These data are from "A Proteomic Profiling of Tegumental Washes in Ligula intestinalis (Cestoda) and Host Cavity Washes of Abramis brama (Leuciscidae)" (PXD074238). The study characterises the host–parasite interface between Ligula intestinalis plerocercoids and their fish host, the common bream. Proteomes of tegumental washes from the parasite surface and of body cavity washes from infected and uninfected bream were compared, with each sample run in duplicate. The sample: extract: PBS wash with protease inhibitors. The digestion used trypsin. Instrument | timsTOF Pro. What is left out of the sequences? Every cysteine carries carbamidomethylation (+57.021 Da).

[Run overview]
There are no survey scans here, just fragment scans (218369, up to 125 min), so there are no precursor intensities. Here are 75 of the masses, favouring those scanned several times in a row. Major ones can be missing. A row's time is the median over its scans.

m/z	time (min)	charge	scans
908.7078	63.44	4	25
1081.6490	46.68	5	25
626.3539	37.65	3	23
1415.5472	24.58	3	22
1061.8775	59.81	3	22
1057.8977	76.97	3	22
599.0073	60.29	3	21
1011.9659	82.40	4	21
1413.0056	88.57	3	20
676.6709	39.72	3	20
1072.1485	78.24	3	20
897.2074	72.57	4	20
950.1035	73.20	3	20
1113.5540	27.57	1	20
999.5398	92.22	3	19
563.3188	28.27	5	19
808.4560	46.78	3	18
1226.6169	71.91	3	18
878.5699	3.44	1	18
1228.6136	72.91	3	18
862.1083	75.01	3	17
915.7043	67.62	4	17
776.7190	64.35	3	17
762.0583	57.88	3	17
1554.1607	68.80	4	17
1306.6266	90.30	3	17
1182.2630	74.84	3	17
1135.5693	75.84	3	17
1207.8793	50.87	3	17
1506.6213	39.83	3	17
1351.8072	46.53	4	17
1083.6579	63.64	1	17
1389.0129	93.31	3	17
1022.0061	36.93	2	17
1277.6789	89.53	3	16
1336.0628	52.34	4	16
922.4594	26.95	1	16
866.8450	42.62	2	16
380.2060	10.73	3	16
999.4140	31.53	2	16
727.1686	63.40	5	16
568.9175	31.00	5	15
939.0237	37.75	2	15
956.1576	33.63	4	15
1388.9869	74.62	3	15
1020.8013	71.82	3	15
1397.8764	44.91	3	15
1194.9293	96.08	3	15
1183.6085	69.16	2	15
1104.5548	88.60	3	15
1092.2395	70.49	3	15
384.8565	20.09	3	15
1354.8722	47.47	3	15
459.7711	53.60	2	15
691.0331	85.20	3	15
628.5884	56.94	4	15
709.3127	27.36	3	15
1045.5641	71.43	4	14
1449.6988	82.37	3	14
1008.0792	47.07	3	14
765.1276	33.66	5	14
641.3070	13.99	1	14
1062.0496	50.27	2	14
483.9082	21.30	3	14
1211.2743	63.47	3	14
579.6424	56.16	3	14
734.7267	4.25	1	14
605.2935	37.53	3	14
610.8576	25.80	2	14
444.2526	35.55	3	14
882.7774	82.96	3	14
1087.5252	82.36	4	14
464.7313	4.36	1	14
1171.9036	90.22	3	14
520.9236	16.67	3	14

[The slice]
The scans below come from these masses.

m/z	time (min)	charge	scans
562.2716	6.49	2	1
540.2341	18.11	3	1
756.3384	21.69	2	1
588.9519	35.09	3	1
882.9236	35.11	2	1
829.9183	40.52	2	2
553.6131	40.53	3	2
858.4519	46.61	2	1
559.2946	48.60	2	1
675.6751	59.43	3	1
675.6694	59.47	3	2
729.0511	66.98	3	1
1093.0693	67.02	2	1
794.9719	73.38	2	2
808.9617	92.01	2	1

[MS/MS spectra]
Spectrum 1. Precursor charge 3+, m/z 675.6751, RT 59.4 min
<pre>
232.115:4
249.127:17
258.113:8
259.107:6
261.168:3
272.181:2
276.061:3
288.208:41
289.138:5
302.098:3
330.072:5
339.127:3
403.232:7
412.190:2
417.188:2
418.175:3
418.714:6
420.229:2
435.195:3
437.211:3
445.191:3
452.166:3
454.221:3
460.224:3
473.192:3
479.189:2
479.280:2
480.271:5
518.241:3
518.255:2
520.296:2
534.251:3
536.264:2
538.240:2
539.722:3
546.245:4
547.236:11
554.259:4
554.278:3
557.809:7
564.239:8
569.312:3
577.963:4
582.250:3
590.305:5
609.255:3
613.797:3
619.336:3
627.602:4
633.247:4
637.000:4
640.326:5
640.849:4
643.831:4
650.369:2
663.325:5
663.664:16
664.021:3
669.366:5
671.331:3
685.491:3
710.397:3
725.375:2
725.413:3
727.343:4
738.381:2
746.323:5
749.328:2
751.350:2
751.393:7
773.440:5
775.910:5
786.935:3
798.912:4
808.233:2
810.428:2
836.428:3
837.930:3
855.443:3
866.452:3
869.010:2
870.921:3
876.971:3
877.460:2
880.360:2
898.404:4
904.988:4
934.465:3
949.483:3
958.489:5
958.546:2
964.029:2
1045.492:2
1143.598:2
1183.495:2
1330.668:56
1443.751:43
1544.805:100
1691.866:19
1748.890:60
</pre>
Best hit: EFGFTITDRPIMVDDIR 99%
Assignments: 249.13 a_2, 259.11 b_2-H2O, 288.21 y_2, 403.23 y_3, 518.26 y_4, 534.25 b_9^2, 554.26 a_5, 557.81 y_9^2, 564.24 b_5-H2O, 582.25 b_5, 837.93 y_14-NH3^2, 866.45 y_15-NH3^2, 958.49 y_8, 1330.67 y_11, 1443.75 y_12, 1544.81 y_13, 1691.87 y_14, 1748.89 y_15

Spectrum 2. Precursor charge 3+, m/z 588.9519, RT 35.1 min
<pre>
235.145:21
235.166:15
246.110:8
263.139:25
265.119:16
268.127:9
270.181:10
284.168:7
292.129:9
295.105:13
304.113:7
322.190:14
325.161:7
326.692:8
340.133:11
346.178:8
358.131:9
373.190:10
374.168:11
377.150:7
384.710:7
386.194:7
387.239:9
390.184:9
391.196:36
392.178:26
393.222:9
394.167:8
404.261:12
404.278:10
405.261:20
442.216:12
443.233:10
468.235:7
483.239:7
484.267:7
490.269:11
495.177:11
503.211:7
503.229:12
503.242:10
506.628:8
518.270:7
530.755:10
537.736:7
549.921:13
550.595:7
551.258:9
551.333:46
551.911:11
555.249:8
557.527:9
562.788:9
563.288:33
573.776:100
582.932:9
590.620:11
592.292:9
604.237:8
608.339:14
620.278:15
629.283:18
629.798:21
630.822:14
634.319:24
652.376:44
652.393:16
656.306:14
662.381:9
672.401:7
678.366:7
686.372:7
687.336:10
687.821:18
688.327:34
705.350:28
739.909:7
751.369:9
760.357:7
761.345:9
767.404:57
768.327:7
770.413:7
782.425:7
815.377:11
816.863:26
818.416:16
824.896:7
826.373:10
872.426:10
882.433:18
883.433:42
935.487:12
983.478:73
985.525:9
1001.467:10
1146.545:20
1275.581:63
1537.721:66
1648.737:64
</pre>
Best hit: VQYVEYTDDTFTKR 99%
Assignments: 235.15 int. YV-CO, 263.14 int. YV, 265.12 int. YT, 292.13 int. QY, 326.69 y_5^2, 373.19 b_3-H2O, 374.17 b_3-NH3, 387.24 y_3-NH3, 391.20 b_3, 392.18 int. YVE, 404.26 y_3, 483.24 y_8-H2O^2, 490.27 b_4, 551.33 y_4, 573.78 y_9^2, 629.28 y_10-H2O^2, 652.38 y_5, 687.82 y_11^2, 760.36 y_12-H2O^2, 767.40 y_6, 882.43 y_7, 883.43 b_7, 983.48 y_8, 1146.55 y_9, 1275.58 y_10, 1537.72 y_12, 1648.74 y_13-NH3

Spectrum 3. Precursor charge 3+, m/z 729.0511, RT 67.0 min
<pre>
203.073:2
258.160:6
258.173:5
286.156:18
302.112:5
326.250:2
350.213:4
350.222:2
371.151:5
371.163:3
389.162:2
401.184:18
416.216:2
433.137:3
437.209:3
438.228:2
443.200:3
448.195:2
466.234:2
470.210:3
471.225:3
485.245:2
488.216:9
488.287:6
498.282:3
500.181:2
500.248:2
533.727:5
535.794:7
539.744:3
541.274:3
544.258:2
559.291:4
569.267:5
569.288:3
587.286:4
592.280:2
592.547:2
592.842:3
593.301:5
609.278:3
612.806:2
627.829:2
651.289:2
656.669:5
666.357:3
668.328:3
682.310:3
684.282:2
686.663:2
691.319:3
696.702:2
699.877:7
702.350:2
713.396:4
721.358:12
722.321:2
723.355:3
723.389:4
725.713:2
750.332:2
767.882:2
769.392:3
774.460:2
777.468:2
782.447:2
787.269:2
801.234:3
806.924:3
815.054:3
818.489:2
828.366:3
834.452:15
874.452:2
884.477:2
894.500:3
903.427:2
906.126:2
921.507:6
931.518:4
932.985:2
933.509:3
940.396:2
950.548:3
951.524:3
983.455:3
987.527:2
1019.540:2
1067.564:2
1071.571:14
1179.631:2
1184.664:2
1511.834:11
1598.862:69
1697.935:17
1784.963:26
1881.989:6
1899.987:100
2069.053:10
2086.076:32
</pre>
Best hit: VWDSVSLNTLHVIGAGVFDR 99%
Assignments: 258.16 a_2, 286.16 b_2, 302.11 int. WD, 350.22 int. LHV, 401.18 b_3, 416.22 int. SLNT, 437.21 y_3, 470.21 b_4-H2O, 488.22 b_4, 535.79 y_10^2, 559.29 a_5, 569.27 b_5-H2O, 587.29 b_5, 593.30 y_5, 699.88 y_13^2, 721.36 y_7, 723.39 prec-NH3^3, 769.39 b_7-H2O, 834.45 y_8, 884.48 y_17-NH3^2, 933.51 y_9, 1511.83 y_14, 1598.86 y_15, 1697.94 y_16, 1784.96 y_17, 1881.99 y_18-H2O, 1899.99 y_18, 2069.05 y_19-NH3, 2086.08 y_19

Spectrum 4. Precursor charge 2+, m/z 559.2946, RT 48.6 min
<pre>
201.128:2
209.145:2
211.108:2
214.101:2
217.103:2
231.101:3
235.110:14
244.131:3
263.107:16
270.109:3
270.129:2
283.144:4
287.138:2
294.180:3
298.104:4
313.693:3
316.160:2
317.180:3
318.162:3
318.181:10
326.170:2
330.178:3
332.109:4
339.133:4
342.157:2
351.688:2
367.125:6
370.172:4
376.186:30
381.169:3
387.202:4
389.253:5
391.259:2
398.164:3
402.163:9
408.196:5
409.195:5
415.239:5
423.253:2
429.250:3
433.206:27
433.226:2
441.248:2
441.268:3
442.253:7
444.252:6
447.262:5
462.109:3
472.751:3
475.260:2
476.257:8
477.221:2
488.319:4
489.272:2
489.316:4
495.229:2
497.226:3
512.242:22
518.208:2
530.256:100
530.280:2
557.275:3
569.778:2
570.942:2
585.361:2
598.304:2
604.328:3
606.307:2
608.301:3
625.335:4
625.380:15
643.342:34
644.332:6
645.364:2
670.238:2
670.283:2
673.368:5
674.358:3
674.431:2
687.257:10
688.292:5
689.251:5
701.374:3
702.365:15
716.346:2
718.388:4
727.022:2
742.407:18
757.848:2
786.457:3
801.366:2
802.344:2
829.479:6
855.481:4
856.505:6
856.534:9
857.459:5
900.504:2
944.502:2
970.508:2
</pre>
Best hit: FDLVLPN[+0.9840]GNK 98%
Assignments: 235.11 a_2, 244.13 y_2-NH3, 263.11 b_2, 270.11 int. PN[+0.9840]G, 318.18 y_3, 326.17 int. LPN[+0.9840], 376.19 b_3, 433.21 y_4, 441.27 int. DLVL, 447.26 a_4, 475.26 b_4, 530.26 y_5, 643.34 y_6, 742.41 y_7, 855.48 y_8, 970.51 y_9

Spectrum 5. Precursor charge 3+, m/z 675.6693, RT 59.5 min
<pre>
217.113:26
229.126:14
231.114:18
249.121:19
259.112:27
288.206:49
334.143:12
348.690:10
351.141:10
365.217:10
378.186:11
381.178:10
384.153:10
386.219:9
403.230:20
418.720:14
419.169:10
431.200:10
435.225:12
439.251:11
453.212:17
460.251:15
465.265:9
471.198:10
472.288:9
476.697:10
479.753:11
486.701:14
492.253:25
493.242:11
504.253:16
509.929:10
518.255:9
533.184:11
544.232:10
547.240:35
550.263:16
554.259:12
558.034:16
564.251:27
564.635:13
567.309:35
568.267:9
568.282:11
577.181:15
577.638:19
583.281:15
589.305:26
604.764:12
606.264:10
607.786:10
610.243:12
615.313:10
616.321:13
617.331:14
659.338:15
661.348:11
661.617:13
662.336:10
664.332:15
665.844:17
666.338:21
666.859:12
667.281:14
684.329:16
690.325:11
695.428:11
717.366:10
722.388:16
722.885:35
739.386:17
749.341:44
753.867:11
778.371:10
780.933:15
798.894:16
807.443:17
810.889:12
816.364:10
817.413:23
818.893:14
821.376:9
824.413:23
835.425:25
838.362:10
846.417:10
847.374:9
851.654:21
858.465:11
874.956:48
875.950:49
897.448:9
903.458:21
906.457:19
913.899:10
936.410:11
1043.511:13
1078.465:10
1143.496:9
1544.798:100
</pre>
Same precursor as scan 1 and at about the same time. Shared peaks include that scan's y_2, y_3, y_4 and y_13.
Best hit: EFGFTITDRPIMVDDIR 99%
Assignments: 249.12 a_2, 259.11 b_2-H2O, 288.21 y_2, 334.14 b_3, 403.23 y_3, 453.21 int. FGFT, 479.75 y_8^2, 518.26 y_4, 564.25 b_5-H2O, 564.64 y_14^3, 615.31 y_10^2, 617.33 y_5, 665.84 y_11^2, 722.39 y_12^2, 778.37 b_7-H2O, 874.96 y_15^2, 1544.80 y_13

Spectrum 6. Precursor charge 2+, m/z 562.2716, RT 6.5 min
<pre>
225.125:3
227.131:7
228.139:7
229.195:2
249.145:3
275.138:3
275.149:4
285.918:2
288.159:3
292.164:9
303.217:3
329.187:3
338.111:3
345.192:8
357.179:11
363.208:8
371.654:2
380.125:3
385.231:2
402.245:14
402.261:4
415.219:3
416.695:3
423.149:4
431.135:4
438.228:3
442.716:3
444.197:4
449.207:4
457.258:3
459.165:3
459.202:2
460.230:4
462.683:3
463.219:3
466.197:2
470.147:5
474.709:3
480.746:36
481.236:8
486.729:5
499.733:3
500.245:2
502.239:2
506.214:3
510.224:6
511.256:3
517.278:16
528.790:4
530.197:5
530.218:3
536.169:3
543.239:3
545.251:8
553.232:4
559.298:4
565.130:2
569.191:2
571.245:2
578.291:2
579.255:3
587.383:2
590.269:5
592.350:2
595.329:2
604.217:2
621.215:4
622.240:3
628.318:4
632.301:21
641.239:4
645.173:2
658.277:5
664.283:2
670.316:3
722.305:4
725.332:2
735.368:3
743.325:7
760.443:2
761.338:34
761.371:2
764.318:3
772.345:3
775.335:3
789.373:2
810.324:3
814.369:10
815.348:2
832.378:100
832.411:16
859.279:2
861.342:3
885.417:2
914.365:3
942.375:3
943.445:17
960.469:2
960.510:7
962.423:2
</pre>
Best hit: YKAEDDVQR 99%
Assignments: 275.14 b_2-NH3, 292.16 b_2, 345.19 b_3-H2O, 363.21 b_3, 402.25 y_3, 416.70 y_7^2, 480.75 y_8^2, 500.25 y_4-NH3, 517.28 y_4, 632.30 y_5, 722.31 b_6, 743.33 y_6-H2O, 761.34 y_6, 814.37 y_7-H2O, 815.35 y_7-NH3, 832.38 y_7, 943.45 y_8-NH3, 960.47 y_8

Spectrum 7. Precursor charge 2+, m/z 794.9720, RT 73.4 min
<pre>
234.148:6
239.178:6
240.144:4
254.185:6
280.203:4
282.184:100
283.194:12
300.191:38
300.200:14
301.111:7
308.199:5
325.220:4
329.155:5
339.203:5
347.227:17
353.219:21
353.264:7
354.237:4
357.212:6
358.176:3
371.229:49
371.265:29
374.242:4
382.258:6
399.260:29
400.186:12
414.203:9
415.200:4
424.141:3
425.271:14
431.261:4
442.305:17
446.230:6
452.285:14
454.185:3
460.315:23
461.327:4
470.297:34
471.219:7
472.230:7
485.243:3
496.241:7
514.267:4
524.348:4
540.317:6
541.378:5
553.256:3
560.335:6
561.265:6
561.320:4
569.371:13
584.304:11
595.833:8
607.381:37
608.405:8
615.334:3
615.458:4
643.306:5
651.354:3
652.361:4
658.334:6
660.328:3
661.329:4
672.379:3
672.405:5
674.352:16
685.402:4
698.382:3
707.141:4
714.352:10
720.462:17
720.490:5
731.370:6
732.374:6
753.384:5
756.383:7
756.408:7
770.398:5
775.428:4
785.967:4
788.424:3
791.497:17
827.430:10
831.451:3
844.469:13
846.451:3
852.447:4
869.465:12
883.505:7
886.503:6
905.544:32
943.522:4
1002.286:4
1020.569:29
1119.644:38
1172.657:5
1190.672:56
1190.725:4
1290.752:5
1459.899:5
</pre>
Best hit: VSLVAVDNAIFLLSK 99%
Assignments: 234.15 y_2, 282.18 b_3-H2O, 300.19 b_3, 301.11 int. DNA, 347.23 y_3, 371.23 int. SLVA, 371.27 a_4, 374.24 int. IFL, 399.26 b_4, 442.31 y_4-H2O, 452.29 b_5-H2O, 460.32 y_4, 470.30 b_5, 560.34 y_10^2, 569.37 b_6, 595.83 y_11^2, 607.38 y_5, 720.46 y_6, 785.97 prec-H2O^2, 791.50 y_7, 852.45 b_9-NH3, 869.47 b_9, 905.54 y_8, 1020.57 y_9, 1119.64 y_10, 1172.66 y_11-H2O, 1190.67 y_11

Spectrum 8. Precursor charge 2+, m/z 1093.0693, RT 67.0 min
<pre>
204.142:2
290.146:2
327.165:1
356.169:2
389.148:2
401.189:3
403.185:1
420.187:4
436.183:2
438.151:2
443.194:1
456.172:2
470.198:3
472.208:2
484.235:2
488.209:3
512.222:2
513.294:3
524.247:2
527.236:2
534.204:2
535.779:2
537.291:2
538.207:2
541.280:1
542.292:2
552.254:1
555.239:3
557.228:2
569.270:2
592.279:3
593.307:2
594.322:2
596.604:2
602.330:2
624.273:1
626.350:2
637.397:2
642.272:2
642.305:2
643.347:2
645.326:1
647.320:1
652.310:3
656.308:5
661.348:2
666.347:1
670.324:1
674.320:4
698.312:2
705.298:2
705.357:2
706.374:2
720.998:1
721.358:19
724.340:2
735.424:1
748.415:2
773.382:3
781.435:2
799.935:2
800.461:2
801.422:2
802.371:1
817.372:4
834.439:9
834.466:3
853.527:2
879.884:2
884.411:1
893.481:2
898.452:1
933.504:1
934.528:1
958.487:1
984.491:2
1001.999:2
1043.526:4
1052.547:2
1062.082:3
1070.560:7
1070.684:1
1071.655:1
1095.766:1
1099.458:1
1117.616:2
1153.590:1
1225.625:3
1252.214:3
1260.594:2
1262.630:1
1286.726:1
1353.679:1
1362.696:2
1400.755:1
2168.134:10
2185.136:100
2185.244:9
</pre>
Same neutral mass as scan 3, at another charge and at about the same time. The peaks in common include that scan's b_3, b_4, y_5, y_7, y_8 and y_9.
Best hit: VWDSVSLNTLHVIGAGVFDR 99%
Assignments: 290.15 y_2, 401.19 b_3, 420.19 y_3-NH3, 470.20 b_4-H2O, 488.21 b_4, 535.78 y_10^2, 569.27 b_5-H2O, 593.31 y_5, 647.32 y_6-NH3, 656.31 b_6-H2O, 674.32 b_6, 721.36 y_7, 799.94 y_15^2, 834.44 y_8, 884.41 b_8-NH3, 933.50 y_9, 984.49 b_9-H2O, 1043.53 y_19^2, 1052.55 y_10-H2O, 1070.56 y_10, 2185.14 prec

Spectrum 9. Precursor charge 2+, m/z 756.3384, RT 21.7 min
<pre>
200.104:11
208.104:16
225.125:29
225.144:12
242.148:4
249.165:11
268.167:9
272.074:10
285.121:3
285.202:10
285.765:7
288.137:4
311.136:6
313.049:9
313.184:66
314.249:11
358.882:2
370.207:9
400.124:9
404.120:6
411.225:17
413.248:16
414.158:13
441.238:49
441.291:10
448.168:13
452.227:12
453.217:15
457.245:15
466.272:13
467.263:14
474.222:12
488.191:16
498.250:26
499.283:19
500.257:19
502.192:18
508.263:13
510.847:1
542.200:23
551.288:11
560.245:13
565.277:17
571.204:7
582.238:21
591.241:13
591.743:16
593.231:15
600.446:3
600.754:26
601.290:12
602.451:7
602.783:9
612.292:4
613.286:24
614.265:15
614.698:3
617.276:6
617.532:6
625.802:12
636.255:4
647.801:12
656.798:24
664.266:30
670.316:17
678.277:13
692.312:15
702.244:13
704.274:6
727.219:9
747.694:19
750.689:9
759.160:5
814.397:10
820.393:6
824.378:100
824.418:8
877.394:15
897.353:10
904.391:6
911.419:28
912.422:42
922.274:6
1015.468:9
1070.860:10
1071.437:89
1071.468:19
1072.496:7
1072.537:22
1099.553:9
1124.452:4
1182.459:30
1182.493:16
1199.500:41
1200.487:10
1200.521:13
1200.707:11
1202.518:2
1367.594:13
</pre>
Best hit: AGALQCSPNDSYTK 99%
Assignments: 200.10 b_3, 242.15 int. GAL, 313.18 b_4, 370.21 int. GALQ, 411.23 y_3, 413.25 a_5, 414.16 int. SPND, 441.24 b_5, 498.25 y_4, 591.24 y_10-H2O^2, 591.74 y_10-NH3^2, 613.29 y_5, 647.80 y_11-H2O^2, 656.80 y_11^2, 678.28 int. PNDSYT, 692.31 y_12^2, 824.38 y_7, 911.42 y_8, 1071.44 y_9, 1182.46 y_10-NH3, 1199.50 y_10

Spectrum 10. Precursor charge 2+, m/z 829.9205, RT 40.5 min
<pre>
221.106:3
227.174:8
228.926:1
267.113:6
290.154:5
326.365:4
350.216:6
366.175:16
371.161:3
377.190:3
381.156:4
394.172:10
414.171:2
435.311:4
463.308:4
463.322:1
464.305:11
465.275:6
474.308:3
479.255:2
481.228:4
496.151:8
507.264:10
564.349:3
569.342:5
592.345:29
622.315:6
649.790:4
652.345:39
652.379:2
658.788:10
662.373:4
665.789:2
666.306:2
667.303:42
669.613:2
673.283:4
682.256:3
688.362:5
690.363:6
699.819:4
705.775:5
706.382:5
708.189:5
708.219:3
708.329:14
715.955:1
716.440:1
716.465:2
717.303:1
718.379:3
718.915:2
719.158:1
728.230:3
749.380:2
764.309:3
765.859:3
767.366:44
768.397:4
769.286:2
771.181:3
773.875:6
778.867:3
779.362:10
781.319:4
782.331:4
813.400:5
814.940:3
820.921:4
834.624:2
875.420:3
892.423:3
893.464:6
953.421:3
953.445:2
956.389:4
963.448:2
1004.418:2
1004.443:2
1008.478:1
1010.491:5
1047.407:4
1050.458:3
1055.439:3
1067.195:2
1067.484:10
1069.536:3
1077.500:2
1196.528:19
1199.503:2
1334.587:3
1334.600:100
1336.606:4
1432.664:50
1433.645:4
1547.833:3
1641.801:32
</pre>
Best hit: IIVHENWDSYNIR 99%
Assignments: 227.17 b_2, 350.22 int. IVH, 366.18 int. VHE, 463.31 b_4, 564.35 a_5, 592.35 b_5, 652.35 y_5, 658.79 y_10-NH3^2, 667.30 y_10^2, 706.38 b_6, 708.33 y_11-NH3^2, 767.37 y_6, 820.92 prec-H2O^2, 953.45 y_7, 1050.46 y_8-NH3, 1067.48 y_8, 1077.50 b_9-NH3, 1196.53 y_9, 1432.66 y_11

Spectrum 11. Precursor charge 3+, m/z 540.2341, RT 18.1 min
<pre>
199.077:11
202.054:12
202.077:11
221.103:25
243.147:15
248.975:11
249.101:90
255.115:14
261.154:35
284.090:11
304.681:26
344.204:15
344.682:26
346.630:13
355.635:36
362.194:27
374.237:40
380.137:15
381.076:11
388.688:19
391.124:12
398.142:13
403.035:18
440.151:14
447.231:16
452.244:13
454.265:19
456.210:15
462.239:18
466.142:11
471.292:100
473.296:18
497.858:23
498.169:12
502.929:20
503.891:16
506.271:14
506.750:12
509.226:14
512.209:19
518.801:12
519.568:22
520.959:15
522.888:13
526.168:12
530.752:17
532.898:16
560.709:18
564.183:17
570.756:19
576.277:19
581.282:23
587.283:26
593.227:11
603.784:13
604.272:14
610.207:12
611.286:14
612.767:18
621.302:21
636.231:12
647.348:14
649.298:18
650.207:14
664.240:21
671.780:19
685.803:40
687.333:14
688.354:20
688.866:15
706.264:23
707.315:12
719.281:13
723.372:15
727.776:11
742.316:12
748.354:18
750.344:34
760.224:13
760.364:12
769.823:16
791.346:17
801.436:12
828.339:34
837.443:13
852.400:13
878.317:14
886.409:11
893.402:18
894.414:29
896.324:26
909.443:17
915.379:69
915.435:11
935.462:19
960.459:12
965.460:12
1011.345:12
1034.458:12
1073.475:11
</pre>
Best hit: [-17.0265]-QHMDNTGEDHPLNK 99%
Assignments: 221.10 a_2, 249.10 b_2, 261.15 y_2, 304.68 y_5^2, 346.63 b_6-H2O^2, 355.64 b_6^2, 362.19 y_6^2, 374.24 y_3, 380.14 b_3, 440.15 b_8-NH3^2, 454.27 y_4-NH3, 471.29 y_4, 611.29 y_11-H2O^2, 685.80 y_12^2, 723.37 y_6, 878.32 b_8-H2O, 896.32 b_8, 909.44 y_8, 1011.35 b_9

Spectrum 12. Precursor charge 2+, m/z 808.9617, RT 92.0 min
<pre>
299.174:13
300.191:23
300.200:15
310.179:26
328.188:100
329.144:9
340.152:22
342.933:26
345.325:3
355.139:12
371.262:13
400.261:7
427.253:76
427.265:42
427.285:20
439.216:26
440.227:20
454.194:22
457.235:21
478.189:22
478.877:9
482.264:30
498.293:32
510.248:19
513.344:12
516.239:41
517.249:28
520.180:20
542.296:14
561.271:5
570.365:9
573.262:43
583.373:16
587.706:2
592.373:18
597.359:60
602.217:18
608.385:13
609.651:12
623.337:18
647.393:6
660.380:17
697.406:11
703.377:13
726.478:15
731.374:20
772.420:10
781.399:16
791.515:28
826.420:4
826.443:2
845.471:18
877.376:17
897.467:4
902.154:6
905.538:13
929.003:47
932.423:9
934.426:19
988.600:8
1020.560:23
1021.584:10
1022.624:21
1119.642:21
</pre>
Relative to scan 7, the neutral mass is about 27.98 Da heavier. Recurring here: that scan's y_7, y_8, y_9 and y_10. Shifted by that mass: that scan's b_6 to 597.36.
Best hit: [+27.9949]-VSLVAVDNAIFLLSK 90%
Assignments: 300.19 a_3, 310.18 b_3-H2O, 328.19 b_3, 329.14 int. VDN, 427.25 b_4, 498.29 b_5, 597.36 b_6, 791.52 y_7, 826.42 b_8, 897.47 b_9, 905.54 y_8, 1020.56 y_9, 1119.64 y_10

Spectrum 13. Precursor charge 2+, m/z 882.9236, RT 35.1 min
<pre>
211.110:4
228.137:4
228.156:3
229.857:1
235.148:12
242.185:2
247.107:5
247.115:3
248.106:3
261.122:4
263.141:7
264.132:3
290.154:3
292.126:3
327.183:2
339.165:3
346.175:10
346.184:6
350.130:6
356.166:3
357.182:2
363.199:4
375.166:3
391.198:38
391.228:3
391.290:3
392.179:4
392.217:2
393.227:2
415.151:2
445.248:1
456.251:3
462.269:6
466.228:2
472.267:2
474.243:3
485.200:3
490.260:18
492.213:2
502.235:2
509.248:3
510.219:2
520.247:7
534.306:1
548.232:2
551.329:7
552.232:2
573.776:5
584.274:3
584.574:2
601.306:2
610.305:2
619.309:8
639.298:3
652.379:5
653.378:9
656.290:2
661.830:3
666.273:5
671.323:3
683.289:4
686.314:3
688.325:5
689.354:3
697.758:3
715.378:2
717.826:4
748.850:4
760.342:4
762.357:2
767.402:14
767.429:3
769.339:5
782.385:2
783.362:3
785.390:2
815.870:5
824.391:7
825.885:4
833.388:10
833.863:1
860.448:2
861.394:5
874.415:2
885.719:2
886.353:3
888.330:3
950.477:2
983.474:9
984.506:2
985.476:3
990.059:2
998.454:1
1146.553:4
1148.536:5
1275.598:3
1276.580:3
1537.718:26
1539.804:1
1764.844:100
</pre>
Same neutral mass as scan 2, in a different charge state and at about the same time. Shared peaks include scan 2's y_4, y_5, y_6, y_8, y_9, y_9^2, y_10 and y_12.
Best hit: VQYVEYTDDTFTKR 99%
Assignments: 211.11 b_2-NH3, 228.14 b_2, 363.20 a_3, 391.20 b_3, 392.18 int. YVE, 462.27 a_4, 490.26 b_4, 534.31 y_4-NH3, 551.33 y_4, 573.78 y_9^2, 601.31 b_5-H2O, 619.31 b_5, 652.38 y_5, 760.34 y_12-H2O^2, 767.40 y_6, 782.39 b_6, 824.39 y_13-H2O^2, 833.39 y_13^2, 874.42 prec-NH3^2, 983.47 y_8, 998.45 b_8, 1146.55 y_9, 1275.60 y_10, 1537.72 y_12, 1764.84 prec

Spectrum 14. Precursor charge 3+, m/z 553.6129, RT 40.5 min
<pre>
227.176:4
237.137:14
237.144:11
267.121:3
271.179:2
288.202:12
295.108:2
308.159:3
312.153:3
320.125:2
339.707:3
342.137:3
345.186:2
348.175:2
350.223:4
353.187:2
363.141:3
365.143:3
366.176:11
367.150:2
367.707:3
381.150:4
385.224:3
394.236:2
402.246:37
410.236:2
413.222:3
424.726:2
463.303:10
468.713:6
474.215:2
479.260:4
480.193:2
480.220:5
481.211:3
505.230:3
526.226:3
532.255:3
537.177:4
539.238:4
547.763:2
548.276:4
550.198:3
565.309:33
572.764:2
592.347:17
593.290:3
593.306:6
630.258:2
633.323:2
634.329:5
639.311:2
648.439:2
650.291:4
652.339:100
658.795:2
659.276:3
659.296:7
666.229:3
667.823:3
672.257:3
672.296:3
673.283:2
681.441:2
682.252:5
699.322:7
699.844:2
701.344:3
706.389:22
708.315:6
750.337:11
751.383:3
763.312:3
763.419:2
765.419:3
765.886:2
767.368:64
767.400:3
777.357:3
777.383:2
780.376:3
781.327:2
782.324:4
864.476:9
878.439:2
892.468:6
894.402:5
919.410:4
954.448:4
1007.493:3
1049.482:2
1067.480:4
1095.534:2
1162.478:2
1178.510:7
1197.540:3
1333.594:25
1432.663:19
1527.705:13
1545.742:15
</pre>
The same neutral mass as scan 10, in a different charge state and at about the same time. The peaks in common include that scan's b_2, b_4, b_5, b_6, y_5, y_6, y_8 and y_11.
Best hit: IIVHENWDSYNIR 99%
Assignments: 227.18 b_2, 237.14 int. VH, 271.18 y_2-NH3, 288.20 y_2, 345.19 b_6-NH3^2, 363.14 int. HEN-H2O, 365.14 int. SYN, 366.18 int. VHE, 381.15 int. HEN, 402.25 y_3, 463.30 b_4, 468.71 y_7-NH3^2, 479.26 int. IVHE, 480.22 int. VHEN, 547.76 b_9^2, 548.28 y_4-NH3, 565.31 y_4, 592.35 b_5, 634.33 y_5-H2O, 652.34 y_5, 706.39 b_6, 708.32 y_11-NH3^2, 750.34 y_6-NH3, 767.37 y_6, 864.48 a_7, 892.47 b_7, 1007.49 b_8, 1049.48 y_8-H2O, 1067.48 y_8, 1178.51 y_9-H2O, 1333.59 y_10, 1432.66 y_11, 1545.74 y_12

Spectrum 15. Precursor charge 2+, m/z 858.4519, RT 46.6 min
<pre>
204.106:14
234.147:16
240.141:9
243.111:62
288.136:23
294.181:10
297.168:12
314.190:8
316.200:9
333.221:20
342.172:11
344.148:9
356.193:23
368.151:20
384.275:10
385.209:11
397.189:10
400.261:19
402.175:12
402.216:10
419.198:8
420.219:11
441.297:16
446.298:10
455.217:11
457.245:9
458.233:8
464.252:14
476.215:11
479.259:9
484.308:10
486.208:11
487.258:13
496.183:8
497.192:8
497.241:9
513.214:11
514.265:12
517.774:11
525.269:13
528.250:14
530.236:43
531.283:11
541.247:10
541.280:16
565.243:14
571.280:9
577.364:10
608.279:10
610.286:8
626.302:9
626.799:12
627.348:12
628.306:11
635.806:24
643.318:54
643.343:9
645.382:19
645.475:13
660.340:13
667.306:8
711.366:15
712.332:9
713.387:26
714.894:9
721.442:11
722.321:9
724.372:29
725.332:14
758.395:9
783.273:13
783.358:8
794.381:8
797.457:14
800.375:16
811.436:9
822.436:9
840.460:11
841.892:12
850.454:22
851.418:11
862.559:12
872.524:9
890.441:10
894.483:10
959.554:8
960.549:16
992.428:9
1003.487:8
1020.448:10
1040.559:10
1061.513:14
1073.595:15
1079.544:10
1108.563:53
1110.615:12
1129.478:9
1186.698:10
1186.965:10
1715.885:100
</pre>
Best hit: WTNQLNSLNQAIVSK 99%
Assignments: 234.15 y_2, 288.14 b_2, 402.18 b_3, 446.30 y_4, 513.21 b_4-NH3, 530.24 b_4, 626.30 b_5-NH3, 643.32 b_5, 645.38 y_6, 714.89 y_13^2, 872.52 y_8, 959.55 y_9, 1073.60 y_10, 1186.70 y_11

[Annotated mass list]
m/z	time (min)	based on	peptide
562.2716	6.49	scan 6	YKAEDDVQR
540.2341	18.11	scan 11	[-17.0265]-QHMDNTGEDHPLNK
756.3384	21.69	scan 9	AGALQCSPNDSYTK
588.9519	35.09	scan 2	VQYVEYTDDTFTKR
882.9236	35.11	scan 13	VQYVEYTDDTFTKR
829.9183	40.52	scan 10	IIVHENWDSYNIR
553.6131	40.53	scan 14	IIVHENWDSYNIR
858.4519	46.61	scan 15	WTNQLNSLNQAIVSK
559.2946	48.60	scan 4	FDLVLPN[+0.9840]GNK
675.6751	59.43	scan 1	EFGFTITDRPIMVDDIR
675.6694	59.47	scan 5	EFGFTITDRPIMVDDIR
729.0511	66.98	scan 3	VWDSVSLNTLHVIGAGVFDR
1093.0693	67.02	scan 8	VWDSVSLNTLHVIGAGVFDR
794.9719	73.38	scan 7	VSLVAVDNAIFLLSK
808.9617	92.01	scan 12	[+27.9949]-VSLVAVDNAIFLLSK